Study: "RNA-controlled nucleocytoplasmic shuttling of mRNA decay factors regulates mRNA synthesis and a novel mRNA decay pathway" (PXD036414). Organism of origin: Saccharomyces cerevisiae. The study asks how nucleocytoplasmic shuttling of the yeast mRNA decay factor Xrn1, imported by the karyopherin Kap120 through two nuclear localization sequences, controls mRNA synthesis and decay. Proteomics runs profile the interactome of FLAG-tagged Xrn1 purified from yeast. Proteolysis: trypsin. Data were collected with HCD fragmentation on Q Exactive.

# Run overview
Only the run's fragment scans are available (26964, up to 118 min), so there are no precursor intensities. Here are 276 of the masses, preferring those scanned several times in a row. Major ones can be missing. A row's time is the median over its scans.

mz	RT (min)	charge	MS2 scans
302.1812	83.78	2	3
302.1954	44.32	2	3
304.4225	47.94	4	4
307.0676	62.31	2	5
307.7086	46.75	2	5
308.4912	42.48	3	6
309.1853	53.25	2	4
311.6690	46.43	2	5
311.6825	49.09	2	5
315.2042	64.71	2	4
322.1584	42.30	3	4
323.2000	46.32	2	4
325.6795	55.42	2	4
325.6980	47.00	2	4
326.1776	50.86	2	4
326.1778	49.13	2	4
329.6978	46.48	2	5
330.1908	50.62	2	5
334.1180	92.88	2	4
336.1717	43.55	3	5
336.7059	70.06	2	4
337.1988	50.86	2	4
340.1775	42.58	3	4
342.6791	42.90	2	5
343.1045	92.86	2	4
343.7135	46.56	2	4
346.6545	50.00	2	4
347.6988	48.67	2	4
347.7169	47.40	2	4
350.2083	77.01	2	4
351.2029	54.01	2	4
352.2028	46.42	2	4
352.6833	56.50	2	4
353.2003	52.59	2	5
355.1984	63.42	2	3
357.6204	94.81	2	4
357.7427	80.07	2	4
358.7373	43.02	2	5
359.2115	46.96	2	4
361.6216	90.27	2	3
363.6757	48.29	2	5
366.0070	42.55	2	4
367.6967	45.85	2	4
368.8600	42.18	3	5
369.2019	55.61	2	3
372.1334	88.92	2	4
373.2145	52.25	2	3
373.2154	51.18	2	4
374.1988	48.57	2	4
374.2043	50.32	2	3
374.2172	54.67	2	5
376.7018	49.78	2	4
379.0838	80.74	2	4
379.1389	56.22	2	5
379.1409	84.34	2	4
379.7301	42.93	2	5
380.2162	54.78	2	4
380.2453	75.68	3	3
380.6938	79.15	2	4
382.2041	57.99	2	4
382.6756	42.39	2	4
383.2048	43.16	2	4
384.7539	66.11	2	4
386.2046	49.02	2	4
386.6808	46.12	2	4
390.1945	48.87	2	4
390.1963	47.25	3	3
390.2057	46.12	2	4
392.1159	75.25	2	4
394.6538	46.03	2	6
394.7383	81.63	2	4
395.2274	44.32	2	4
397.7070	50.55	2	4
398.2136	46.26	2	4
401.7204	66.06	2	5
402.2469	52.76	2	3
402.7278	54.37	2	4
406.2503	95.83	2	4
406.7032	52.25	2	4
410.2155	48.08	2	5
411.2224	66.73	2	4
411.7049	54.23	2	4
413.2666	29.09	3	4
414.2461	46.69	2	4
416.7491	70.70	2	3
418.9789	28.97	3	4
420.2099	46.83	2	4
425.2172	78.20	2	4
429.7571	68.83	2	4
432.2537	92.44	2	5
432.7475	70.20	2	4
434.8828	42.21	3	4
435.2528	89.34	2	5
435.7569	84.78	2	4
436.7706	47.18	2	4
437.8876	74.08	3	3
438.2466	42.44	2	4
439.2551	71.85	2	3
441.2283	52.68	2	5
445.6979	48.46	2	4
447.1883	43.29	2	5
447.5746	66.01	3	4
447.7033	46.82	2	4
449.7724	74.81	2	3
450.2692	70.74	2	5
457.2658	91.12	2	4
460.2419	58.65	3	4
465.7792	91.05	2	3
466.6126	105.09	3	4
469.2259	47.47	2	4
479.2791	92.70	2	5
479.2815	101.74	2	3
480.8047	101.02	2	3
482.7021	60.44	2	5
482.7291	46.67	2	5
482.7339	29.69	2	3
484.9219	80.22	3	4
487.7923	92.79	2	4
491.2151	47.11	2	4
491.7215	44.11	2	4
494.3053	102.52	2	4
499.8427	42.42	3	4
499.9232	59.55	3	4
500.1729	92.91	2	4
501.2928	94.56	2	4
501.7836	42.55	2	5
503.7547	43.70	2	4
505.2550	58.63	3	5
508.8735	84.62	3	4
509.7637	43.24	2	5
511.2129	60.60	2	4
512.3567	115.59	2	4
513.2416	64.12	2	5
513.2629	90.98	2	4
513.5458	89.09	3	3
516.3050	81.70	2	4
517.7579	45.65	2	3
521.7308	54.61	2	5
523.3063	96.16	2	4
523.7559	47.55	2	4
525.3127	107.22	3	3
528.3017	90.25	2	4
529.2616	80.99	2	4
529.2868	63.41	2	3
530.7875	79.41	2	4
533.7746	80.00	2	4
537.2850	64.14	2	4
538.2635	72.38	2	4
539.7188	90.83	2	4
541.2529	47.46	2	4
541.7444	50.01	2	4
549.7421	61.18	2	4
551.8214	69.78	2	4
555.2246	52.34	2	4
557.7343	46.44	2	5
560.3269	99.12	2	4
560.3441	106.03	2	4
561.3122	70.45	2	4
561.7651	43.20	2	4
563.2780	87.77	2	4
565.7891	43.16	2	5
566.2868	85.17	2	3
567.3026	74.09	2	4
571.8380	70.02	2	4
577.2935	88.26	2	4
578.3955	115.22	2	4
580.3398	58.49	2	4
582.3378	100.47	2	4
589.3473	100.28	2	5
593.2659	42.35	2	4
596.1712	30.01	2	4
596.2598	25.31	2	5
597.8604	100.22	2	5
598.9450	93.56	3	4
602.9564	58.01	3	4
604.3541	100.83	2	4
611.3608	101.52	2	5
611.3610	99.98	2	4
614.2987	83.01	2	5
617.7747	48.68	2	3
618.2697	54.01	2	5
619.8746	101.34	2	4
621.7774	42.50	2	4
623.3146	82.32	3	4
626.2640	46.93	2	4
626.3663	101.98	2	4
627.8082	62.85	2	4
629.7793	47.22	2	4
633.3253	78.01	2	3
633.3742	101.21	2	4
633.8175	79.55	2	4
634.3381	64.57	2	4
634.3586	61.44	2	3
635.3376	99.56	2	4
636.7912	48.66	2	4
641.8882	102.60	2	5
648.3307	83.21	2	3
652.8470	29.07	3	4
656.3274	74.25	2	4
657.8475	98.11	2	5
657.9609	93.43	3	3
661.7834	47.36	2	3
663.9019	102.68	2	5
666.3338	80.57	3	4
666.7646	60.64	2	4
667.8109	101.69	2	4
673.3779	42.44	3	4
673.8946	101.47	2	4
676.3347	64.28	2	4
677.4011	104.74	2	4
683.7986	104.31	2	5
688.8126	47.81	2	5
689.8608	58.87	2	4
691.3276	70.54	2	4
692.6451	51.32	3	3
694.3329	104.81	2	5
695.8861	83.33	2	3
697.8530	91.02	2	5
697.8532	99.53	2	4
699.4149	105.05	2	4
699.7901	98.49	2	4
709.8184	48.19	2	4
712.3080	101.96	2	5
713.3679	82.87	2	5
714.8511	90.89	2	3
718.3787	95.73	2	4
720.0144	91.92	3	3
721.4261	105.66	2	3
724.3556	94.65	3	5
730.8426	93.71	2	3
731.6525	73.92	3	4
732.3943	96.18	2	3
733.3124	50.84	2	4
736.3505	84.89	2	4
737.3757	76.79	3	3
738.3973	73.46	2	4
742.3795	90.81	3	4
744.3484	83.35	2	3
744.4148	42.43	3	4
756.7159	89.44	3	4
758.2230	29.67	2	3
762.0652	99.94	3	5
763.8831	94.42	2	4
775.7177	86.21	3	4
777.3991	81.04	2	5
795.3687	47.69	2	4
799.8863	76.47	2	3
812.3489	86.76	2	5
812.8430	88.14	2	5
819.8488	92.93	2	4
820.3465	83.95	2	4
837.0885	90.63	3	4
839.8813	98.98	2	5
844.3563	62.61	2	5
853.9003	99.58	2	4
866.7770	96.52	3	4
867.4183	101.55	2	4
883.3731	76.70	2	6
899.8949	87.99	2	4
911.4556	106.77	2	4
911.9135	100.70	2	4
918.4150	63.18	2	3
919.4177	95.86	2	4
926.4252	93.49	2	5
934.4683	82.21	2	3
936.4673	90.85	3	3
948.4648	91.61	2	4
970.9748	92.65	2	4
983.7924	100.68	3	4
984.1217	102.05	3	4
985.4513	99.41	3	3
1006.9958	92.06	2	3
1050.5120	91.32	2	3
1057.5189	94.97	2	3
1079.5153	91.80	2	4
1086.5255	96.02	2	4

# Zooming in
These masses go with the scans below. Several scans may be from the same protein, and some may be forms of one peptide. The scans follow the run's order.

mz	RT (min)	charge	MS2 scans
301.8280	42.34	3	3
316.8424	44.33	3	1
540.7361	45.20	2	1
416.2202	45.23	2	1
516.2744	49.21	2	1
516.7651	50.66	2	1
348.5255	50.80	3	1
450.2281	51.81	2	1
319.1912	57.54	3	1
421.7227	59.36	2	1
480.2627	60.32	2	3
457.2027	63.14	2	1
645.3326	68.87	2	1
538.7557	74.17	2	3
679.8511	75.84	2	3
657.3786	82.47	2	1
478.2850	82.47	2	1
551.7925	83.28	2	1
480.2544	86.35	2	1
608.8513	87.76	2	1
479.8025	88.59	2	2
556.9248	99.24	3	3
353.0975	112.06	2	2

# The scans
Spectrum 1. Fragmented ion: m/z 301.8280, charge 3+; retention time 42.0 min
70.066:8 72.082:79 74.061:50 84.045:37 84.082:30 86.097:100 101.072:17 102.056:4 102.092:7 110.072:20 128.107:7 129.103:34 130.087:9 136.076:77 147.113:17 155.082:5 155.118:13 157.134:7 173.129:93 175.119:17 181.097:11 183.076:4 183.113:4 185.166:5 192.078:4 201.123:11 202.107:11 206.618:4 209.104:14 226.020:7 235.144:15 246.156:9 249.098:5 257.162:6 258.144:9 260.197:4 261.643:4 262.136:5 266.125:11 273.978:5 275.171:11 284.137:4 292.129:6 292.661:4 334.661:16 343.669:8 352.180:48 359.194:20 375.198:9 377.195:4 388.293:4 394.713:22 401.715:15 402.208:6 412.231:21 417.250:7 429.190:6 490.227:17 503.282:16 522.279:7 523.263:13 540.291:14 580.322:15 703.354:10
Peptide: TVYQHQK, 0.99
Peaks accounted for:
mz,ion
72.082,V immonium
74.061,y(1)++
84.045,Q-NH3 immonium
84.082,K-NH3 immonium
101.072,Q immonium
110.072,H immonium
129.103,y(1)-H2O
130.087,y(1)-NH3
136.076,Y immonium
147.113,y(1)
173.129,a(2)
183.113,b(2)-H2O
201.123,b(2)
206.618,y(3)++
257.162,y(2)-H2O
258.144,y(2)-NH3
262.136,y(4)-NH3++
266.125,internal QH
275.171,y(2)
292.129,internal YQ
343.669,y(5)-NH3++
352.180,y(5)++
401.715,y(6)++
412.231,y(3)
429.190,internal YQH
522.279,y(4)-H2O
523.263,y(4)-NH3
540.291,y(4)
703.354,y(5)

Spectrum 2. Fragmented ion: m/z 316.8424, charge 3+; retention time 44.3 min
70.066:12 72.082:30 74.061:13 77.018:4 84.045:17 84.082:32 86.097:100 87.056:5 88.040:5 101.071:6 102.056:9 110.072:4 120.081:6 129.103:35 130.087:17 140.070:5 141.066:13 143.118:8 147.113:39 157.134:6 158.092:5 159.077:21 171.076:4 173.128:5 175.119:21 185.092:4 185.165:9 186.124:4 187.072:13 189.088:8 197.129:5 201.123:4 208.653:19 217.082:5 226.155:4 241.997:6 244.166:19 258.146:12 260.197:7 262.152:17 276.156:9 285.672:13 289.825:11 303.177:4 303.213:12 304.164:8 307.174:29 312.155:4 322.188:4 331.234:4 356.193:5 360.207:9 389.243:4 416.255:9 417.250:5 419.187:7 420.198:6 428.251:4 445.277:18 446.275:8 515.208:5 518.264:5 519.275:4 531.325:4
Peptide: QTSTDIKR, 0.99
Peaks accounted for:
mz,ion
74.061,T immonium
84.045,Q-NH3 immonium
84.082,K-NH3 immonium
86.097,L/I immonium
88.040,D immonium
101.071,a(1)
158.092,y(1)-NH3
175.119,y(1)
208.653,y(3)++
303.213,y(2)
360.207,y(6)++
515.208,b(5)-H2O
531.325,y(4)

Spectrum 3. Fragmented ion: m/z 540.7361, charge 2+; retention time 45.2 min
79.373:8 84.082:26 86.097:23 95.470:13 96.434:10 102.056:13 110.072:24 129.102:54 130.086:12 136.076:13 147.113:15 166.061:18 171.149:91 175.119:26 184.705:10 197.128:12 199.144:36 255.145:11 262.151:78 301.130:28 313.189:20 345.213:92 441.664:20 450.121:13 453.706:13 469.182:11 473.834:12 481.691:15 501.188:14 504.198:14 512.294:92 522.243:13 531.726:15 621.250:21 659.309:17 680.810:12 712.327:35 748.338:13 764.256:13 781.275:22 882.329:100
Peptide: VVTC[Carbamidomethyl]DEDSR, 0.99
Peaks accounted for:
mz,ion
102.056,E immonium
171.149,a(2)
175.119,y(1)
199.144,b(2)
262.151,y(2)
441.664,y(7)++
531.726,p-H2O++
621.250,y(5)
764.256,y(6)-NH3
781.275,y(6)
882.329,y(7)

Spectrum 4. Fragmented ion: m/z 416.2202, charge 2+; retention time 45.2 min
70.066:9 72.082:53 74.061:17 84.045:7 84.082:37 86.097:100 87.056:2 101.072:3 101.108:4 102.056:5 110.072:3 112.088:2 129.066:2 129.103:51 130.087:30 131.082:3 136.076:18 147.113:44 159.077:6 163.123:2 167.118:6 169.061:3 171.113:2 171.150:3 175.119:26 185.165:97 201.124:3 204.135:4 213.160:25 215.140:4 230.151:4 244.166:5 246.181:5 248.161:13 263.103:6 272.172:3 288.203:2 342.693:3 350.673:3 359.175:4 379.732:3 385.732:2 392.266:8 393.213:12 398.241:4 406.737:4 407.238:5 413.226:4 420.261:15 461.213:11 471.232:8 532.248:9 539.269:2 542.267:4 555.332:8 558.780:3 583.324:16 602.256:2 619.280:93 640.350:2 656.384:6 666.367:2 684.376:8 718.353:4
Peptide: LVSAGNDR, 0.98
Peaks accounted for:
mz,ion
72.082,V immonium
86.097,L/I immonium
87.056,N immonium
101.072,internal AG-CO
112.088,R-NH3 immonium
129.066,internal AG
131.082,internal SA-CO
159.077,internal SA
175.119,y(1)
185.165,a(2)
213.160,b(2)
350.673,y(7)-H2O++
461.213,y(4)
532.248,y(5)
602.256,y(6)-NH3
619.280,y(6)
718.353,y(7)

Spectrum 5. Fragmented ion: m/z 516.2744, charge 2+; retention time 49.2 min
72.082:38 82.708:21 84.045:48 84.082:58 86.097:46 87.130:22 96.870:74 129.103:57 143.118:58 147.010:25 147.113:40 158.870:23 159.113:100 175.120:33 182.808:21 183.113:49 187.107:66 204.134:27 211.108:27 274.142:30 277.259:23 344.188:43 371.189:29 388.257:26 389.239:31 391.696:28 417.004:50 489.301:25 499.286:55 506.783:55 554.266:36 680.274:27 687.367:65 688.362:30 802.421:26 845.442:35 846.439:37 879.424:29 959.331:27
Peptide: SVSAPAPSTSK, 0.60
Peaks accounted for:
mz,ion
72.082,V immonium
84.082,K-NH3 immonium
129.103,y(1)-H2O
147.113,y(1)
159.113,a(2)
187.107,b(2)
274.142,b(3)
344.188,y(7)++
371.189,y(8)-NH3++
687.367,y(7)
845.442,y(9)
846.439,y(9) isotope

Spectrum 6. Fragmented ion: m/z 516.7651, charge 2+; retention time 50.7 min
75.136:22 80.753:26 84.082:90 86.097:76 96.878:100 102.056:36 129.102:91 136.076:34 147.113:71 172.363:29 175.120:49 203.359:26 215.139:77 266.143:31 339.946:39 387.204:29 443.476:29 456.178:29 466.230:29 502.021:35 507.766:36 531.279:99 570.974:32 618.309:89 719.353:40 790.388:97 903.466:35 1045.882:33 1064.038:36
Peptide: ELATSPASEK, 0.99
Peaks accounted for:
mz,ion
84.082,K-NH3 immonium
86.097,L/I immonium
102.056,a(1)
129.102,y(1)-H2O
147.113,y(1)
215.139,a(2)
266.143,y(5)++
507.766,p-H2O++
531.279,y(5)
618.309,y(6)
719.353,y(7)
790.388,y(8)
903.466,y(9)

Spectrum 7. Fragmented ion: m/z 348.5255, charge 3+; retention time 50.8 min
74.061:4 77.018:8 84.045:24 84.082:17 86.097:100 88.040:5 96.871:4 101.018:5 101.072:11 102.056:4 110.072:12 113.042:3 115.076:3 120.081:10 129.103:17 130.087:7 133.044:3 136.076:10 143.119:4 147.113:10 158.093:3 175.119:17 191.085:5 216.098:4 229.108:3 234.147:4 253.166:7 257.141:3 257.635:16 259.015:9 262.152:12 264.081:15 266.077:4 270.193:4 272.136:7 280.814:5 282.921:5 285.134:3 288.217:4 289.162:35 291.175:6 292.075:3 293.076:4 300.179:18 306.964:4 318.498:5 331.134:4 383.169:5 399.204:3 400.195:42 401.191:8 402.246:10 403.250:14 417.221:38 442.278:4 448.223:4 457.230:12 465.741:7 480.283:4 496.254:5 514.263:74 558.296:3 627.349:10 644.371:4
Peptide: IREDLQNR, 0.99
Peaks accounted for:
mz,ion
84.045,E-H2O immonium
86.097,L/I immonium
88.040,D immonium
101.072,Q immonium
102.056,E immonium
158.093,y(1)-NH3
175.119,y(1)
253.166,b(2)-NH3
257.141,y(4)-NH3++
257.635,b(4)++
270.193,b(2)
272.136,y(2)-NH3
289.162,y(2)
400.195,y(3)-NH3
417.221,y(3)
457.230,y(7)-NH3++
465.741,y(7)++
496.254,b(4)-H2O
514.263,b(4)
627.349,b(5)

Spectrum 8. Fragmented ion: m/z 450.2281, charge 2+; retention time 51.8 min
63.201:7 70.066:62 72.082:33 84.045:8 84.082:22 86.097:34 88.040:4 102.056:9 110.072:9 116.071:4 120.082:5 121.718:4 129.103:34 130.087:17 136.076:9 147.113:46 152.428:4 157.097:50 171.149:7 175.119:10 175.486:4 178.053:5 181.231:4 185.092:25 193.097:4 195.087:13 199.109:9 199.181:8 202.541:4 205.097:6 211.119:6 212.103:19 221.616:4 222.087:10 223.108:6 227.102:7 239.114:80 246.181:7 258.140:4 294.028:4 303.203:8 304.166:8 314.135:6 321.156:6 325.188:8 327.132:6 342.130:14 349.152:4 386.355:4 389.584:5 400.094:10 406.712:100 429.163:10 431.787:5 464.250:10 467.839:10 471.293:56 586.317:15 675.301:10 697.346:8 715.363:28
Peptide: SPEDPNIK, 0.99
Peaks accounted for:
mz,ion
70.066,P immonium
84.045,E-H2O immonium
84.082,K-NH3 immonium
86.097,L/I immonium
88.040,D immonium
102.056,E immonium
129.103,y(1)-H2O
130.087,y(1)-NH3
147.113,y(1)
157.097,a(2)
185.092,b(2)
199.109,internal PE-CO
212.103,internal PN
227.102,internal PE
314.135,b(3)
325.188,internal PNI
327.132,internal DPN
342.130,internal PED
406.712,y(7)++
429.163,b(4)
471.293,y(4)
586.317,y(5)
697.346,y(6)-H2O
715.363,y(6)

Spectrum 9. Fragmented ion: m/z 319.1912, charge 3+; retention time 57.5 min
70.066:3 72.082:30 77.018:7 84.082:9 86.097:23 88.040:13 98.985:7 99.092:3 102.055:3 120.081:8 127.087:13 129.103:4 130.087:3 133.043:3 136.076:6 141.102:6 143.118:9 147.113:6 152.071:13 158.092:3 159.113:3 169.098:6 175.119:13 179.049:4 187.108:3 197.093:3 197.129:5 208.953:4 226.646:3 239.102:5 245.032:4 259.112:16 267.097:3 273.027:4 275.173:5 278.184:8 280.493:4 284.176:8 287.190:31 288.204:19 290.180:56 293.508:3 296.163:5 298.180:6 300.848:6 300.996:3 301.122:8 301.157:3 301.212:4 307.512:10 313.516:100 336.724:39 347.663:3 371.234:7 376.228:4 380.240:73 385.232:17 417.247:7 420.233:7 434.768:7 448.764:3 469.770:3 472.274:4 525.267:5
Peptide: SPLLEQLR, 0.55
Peaks accounted for:
mz,ion
70.066,P immonium
86.097,L/I immonium
102.055,E immonium
158.092,y(1)-NH3
175.119,y(1)
288.204,y(2)
290.180,y(7)+++
298.180,b(3)
313.516,p-NH3+++
434.768,y(7)++

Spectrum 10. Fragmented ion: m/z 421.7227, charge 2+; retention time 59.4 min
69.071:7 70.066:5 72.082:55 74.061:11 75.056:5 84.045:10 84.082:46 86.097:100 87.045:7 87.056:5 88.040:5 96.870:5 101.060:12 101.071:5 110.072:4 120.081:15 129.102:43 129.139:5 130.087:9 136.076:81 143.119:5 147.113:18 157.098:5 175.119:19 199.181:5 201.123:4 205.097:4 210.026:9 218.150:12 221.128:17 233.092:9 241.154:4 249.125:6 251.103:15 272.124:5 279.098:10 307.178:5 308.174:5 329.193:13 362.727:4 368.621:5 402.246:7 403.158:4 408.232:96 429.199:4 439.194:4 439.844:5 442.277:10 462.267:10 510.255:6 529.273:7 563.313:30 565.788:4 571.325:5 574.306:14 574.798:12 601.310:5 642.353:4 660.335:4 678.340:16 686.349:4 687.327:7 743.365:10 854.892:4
Peptide: VGDELPGR, 0.99
Peaks accounted for:
mz,ion
70.066,P immonium
72.082,V immonium
84.045,E-H2O immonium
86.097,L/I immonium
88.040,D immonium
129.102,a(2)
157.098,b(2)
175.119,y(1)
272.124,b(3)
329.193,y(3)
442.277,y(4)
571.325,y(5)
686.349,y(6)
743.365,y(7)

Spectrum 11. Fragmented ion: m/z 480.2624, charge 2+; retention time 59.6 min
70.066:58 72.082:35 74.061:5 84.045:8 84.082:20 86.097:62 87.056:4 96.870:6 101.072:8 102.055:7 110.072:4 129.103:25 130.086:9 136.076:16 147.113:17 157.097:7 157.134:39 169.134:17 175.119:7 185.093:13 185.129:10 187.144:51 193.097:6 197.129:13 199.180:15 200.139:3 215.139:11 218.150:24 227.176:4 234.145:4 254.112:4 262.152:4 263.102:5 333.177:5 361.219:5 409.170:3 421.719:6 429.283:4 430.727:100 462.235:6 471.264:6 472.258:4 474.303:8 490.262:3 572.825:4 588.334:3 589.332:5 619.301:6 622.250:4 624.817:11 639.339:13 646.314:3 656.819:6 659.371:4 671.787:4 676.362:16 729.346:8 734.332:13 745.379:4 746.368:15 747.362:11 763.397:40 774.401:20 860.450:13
Peptide: VPSSDIVSR, 0.99
Peaks accounted for:
mz,ion
70.066,P immonium
72.082,V immonium
86.097,L/I immonium
157.097,internal PS-CO
169.134,a(2)
175.119,y(1)
185.093,internal PS
197.129,b(2)
262.152,y(2)
361.219,y(3)
421.719,y(8)-H2O++
430.727,y(8)++
474.303,y(4)
589.332,y(5)
676.362,y(6)
745.379,y(7)-H2O
746.368,y(7)-NH3
763.397,y(7)
860.450,y(8)

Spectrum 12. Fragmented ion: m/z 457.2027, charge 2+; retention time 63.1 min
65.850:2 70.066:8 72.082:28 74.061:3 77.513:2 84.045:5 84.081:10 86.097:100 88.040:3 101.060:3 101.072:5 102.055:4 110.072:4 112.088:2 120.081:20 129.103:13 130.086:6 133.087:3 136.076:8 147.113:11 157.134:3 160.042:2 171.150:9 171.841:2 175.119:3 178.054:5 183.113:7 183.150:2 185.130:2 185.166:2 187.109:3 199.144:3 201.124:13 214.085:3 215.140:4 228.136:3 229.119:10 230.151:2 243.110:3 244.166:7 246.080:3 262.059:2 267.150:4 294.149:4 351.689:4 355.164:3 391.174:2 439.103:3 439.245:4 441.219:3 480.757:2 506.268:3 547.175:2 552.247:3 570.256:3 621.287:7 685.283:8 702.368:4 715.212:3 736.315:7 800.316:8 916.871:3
Peptide: LDDEFM[Oxidation]K, 0.99
Peaks accounted for:
mz,ion
84.045,E-H2O immonium
84.081,K-NH3 immonium
86.097,L/I immonium
88.040,D immonium
102.055,E immonium
120.081,F immonium
129.103,y(1)-H2O
130.086,y(1)-NH3
147.113,y(1)
201.124,a(2)
229.119,b(2)
230.151,y(2)-CH4SO
294.149,y(2)
441.219,y(3)
552.247,y(4)-H2O
570.256,y(4)
621.287,y(5)-CH4SO
685.283,y(5)
736.315,y(6)-CH4SO
800.316,y(6)

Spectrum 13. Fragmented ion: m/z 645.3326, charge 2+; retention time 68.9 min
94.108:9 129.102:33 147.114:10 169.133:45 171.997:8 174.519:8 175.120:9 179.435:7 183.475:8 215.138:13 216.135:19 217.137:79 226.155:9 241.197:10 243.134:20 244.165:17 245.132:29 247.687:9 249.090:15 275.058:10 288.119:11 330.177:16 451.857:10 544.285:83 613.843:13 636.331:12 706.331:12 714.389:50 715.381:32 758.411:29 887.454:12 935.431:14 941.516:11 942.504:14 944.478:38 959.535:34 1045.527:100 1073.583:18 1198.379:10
Peptide: IMTGELTPQSGR, 0.99
Peaks accounted for:
mz,ion
175.120,y(1)
215.138,internal LT
217.137,a(2)
243.134,internal EL
245.132,b(2)
288.119,internal TGE
544.285,y(5)
636.331,p-H2O++
758.411,y(7)
887.454,y(8)
944.478,y(9)
1045.527,y(10)

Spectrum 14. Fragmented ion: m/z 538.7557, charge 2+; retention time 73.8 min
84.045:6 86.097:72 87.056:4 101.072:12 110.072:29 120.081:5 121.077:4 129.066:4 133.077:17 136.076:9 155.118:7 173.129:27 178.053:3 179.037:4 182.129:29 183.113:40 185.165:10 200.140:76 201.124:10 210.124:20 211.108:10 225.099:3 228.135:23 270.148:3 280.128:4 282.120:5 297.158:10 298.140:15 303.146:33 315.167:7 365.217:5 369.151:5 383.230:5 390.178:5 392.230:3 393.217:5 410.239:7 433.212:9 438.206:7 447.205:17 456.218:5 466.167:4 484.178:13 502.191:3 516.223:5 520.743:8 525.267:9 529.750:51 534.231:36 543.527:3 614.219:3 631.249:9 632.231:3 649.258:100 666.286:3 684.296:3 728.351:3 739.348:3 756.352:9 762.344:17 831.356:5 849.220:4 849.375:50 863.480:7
Peptide: unidentified

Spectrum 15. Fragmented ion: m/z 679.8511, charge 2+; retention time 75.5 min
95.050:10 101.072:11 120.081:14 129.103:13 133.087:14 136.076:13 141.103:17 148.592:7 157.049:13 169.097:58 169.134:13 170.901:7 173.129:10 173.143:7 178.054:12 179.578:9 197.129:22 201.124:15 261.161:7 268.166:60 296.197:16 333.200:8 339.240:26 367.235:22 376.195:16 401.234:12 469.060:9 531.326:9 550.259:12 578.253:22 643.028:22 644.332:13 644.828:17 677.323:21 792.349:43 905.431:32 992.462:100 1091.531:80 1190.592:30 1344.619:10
Peptide: APVVSIDVSDNSR, 0.99
Peaks accounted for:
mz,ion
141.103,a(2)
169.097,b(2)
169.134,internal PV-CO
173.129,internal SI-CO
197.129,internal PV
201.124,internal SI
268.166,b(3)
296.197,internal PVV
339.240,a(4)
367.235,b(4)
376.195,y(3)
578.253,y(5)
644.332,y(12)++
644.828,y(12)++ isotope
677.323,y(6)
792.349,y(7)
905.431,y(8)
992.462,y(9)
1091.531,y(10)
1190.592,y(11)

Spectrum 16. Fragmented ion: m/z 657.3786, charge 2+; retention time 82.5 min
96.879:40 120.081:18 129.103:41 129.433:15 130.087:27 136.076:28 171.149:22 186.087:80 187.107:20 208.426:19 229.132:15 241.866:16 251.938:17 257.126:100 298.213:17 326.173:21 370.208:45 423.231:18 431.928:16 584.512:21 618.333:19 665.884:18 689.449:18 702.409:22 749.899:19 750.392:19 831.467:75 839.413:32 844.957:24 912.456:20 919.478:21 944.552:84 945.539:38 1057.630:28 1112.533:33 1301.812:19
Peptide: NAAIIGVENATLK, 0.90
Peaks accounted for:
mz,ion
129.103,y(1)-H2O
130.087,y(1)-NH3
186.087,b(2)
229.132,a(3)
257.126,b(3)
298.213,internal AII
370.208,b(4)
831.467,y(8)
944.552,y(9)
1057.630,y(10)

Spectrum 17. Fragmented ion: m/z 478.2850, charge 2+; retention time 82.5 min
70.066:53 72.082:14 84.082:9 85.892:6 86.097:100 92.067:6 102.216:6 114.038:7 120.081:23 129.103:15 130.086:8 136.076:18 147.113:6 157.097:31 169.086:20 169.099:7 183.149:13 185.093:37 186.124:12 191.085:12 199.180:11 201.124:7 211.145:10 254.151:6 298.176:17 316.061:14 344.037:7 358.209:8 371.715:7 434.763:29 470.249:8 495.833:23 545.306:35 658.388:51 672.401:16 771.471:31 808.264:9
Peptide: SPLLEQLR, 0.95
Peaks accounted for:
mz,ion
70.066,P immonium
86.097,L/I immonium
157.097,a(2)
183.149,internal PL-CO
185.093,b(2)
211.145,internal PL
298.176,b(3)
434.763,y(7)++
545.306,y(4)
658.388,y(5)
771.471,y(6)

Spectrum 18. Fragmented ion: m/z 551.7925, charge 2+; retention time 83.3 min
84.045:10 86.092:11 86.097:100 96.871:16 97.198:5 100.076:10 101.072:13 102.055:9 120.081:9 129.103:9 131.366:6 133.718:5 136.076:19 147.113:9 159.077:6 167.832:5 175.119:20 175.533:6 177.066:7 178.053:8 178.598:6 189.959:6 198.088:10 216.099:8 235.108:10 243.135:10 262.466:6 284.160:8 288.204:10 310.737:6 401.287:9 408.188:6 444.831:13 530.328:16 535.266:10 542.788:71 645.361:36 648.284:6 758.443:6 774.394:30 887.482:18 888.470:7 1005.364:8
Peptide: QSIEDELIR, 0.99
Peaks accounted for:
mz,ion
84.045,E-H2O immonium
86.097,L/I immonium
101.072,a(1)
102.055,E immonium
175.119,y(1)
198.088,b(2)-H2O
216.099,b(2)
243.135,internal IE
288.204,y(2)
401.287,y(3)
530.328,y(4)
542.788,p-H2O++
645.361,y(5)
774.394,y(6)
887.482,y(7)

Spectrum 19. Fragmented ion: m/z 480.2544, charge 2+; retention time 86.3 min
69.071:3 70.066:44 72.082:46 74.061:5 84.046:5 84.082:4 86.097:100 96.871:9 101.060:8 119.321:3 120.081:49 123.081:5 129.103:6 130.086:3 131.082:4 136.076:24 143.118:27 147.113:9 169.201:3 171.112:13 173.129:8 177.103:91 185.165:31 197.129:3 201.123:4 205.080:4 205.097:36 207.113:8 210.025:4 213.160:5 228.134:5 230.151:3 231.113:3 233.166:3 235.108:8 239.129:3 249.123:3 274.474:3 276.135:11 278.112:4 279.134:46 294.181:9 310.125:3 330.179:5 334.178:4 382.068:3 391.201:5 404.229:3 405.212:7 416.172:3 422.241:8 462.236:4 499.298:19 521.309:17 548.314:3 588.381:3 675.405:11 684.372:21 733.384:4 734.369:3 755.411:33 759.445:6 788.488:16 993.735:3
Peptide: GFAYVQFK, 0.99
Peaks accounted for:
mz,ion
72.082,V immonium
84.046,Q-NH3 immonium
84.082,K-NH3 immonium
120.081,F immonium
129.103,y(1)-H2O
130.086,y(1)-NH3
136.076,Y immonium
147.113,y(1)
177.103,a(2)
205.097,b(2)
207.113,internal AY-CO
228.134,internal VQ
235.108,internal AY
276.135,b(3)
294.181,y(2)
334.178,y(5)-NH3++
391.201,internal YVQ
404.229,y(3)-H2O
405.212,y(3)-NH3
422.241,y(3)
462.236,internal AYVQ
521.309,y(4)
684.372,y(5)
755.411,y(6)

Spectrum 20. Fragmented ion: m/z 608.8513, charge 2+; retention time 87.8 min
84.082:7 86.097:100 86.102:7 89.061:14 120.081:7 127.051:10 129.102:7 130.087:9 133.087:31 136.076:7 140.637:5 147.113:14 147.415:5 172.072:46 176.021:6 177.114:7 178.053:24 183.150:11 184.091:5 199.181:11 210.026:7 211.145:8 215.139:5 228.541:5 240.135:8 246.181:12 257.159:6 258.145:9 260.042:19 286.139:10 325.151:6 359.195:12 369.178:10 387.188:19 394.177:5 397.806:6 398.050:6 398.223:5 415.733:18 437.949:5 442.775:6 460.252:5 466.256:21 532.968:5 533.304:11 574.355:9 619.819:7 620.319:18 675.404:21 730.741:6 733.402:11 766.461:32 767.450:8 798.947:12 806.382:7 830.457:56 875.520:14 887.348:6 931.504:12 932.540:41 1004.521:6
Peptide: GNLGSLTSQLVK, 0.99
Peaks accounted for:
mz,ion
84.082,K-NH3 immonium
86.097,L/I immonium
129.102,y(1)-H2O
130.087,y(1)-NH3
147.113,y(1)
172.072,b(2)
240.135,internal LGS-H2O
246.181,y(2)
257.159,a(3)
258.145,internal LGS
325.151,b(4)-NH3
359.195,internal GSLT
574.355,y(5)
675.404,y(6)
875.520,y(8)
932.540,y(9)

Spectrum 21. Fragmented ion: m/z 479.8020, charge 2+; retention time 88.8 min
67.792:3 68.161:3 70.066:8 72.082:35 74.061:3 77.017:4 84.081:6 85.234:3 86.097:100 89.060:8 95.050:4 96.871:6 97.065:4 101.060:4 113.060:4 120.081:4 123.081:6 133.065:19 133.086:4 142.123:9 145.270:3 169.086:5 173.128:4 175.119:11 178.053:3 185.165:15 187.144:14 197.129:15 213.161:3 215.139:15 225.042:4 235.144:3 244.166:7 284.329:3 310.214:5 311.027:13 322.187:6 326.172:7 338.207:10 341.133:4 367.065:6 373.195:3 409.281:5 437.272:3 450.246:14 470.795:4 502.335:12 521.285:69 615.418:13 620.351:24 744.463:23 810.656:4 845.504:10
Peptide: LTEITLLR, 0.99
Peaks accounted for:
mz,ion
74.061,T immonium
86.097,L/I immonium
175.119,y(1)
187.144,a(2)
197.129,b(2)-H2O
215.139,b(2)
326.172,b(3)-H2O
470.795,p-H2O++
502.335,y(4)
615.418,y(5)
744.463,y(6)
845.504,y(7)

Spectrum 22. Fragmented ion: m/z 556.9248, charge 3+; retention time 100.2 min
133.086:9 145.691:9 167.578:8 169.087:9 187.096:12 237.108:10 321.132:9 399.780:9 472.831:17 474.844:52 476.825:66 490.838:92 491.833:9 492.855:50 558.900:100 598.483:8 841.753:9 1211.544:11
Peptide: unknown

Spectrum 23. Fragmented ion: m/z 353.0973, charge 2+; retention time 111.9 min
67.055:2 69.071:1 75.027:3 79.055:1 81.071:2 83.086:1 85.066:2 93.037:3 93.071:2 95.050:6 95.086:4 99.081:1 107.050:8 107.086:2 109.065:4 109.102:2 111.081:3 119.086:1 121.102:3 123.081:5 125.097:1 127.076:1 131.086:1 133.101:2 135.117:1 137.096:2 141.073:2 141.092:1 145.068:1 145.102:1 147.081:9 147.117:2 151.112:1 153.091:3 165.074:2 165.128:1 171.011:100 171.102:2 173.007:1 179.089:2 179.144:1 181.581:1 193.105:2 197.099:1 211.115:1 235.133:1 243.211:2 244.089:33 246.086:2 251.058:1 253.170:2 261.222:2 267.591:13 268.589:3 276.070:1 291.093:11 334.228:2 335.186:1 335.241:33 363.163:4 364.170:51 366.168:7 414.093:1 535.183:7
Peptide: unidentified

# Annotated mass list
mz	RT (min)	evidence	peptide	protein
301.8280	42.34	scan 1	TVYQHQK	CSN1S2 of Bos taurus, a contaminant
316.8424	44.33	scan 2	QTSTDIKR	TIM50
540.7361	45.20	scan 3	VVTC[Carbamidomethyl]DEDSR	RRP5
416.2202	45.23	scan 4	LVSAGNDR	YTM1
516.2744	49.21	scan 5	SVSAPAPSTSK (uncertain)	INP53, if the peptide is right
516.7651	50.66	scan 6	ELATSPASEK	PUF3
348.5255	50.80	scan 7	IREDLQNR	PYC2 (or a close relative)
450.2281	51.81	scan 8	SPEDPNIK	SSM4
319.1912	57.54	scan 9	SPLLEQLR (uncertain)	PUF3, if the peptide is right
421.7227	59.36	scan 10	VGDELPGR	RRP5
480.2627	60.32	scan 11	VPSSDIVSR	SSM4
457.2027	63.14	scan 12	LDDEFM[Oxidation]K	NIP1
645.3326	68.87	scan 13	IMTGELTPQSGR	ARB1
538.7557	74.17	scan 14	unknown	-
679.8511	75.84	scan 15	APVVSIDVSDNSR	YTM1
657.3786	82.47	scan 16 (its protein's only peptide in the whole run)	NAAIIGVENATLK	TRM44 (rests on one peptide)
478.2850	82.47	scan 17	SPLLEQLR	PUF3
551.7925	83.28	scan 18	QSIEDELIR	DPL1
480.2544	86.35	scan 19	GFAYVQFK	NOP12
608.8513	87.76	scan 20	GNLGSLTSQLVK	SEY1
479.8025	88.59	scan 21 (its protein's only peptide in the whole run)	LTEITLLR	YBP2 (rests on one peptide)
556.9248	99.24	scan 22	unknown	-
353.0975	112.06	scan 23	unknown	-

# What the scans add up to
- Scans 3 and 10: 2 peptides of rRNA biogenesis protein RRP5 (RRP5, Q05022). These scans cover residues 1087-1094 and 1231-1239 of its 1729 residues.
- Scans 4 and 15: 2 peptides of Ribosome biogenesis protein YTM1 (YTM1, Q12024). These scans cover residues 158-165 and 209-221 of its 460 residues.
- Scans 6 and 17: 2 peptides of mRNA-binding protein PUF3 (PUF3, Q07807). These scans cover residues 515-522 and 559-568 of its 879 residues. Scan 9 may belong here too.
- Scans 8 and 11: 2 peptides of ERAD-associated E3 ubiquitin-protein ligase DOA10 (SSM4, P40318). These scans cover residues 711-718 and 895-903 of its 1319 residues.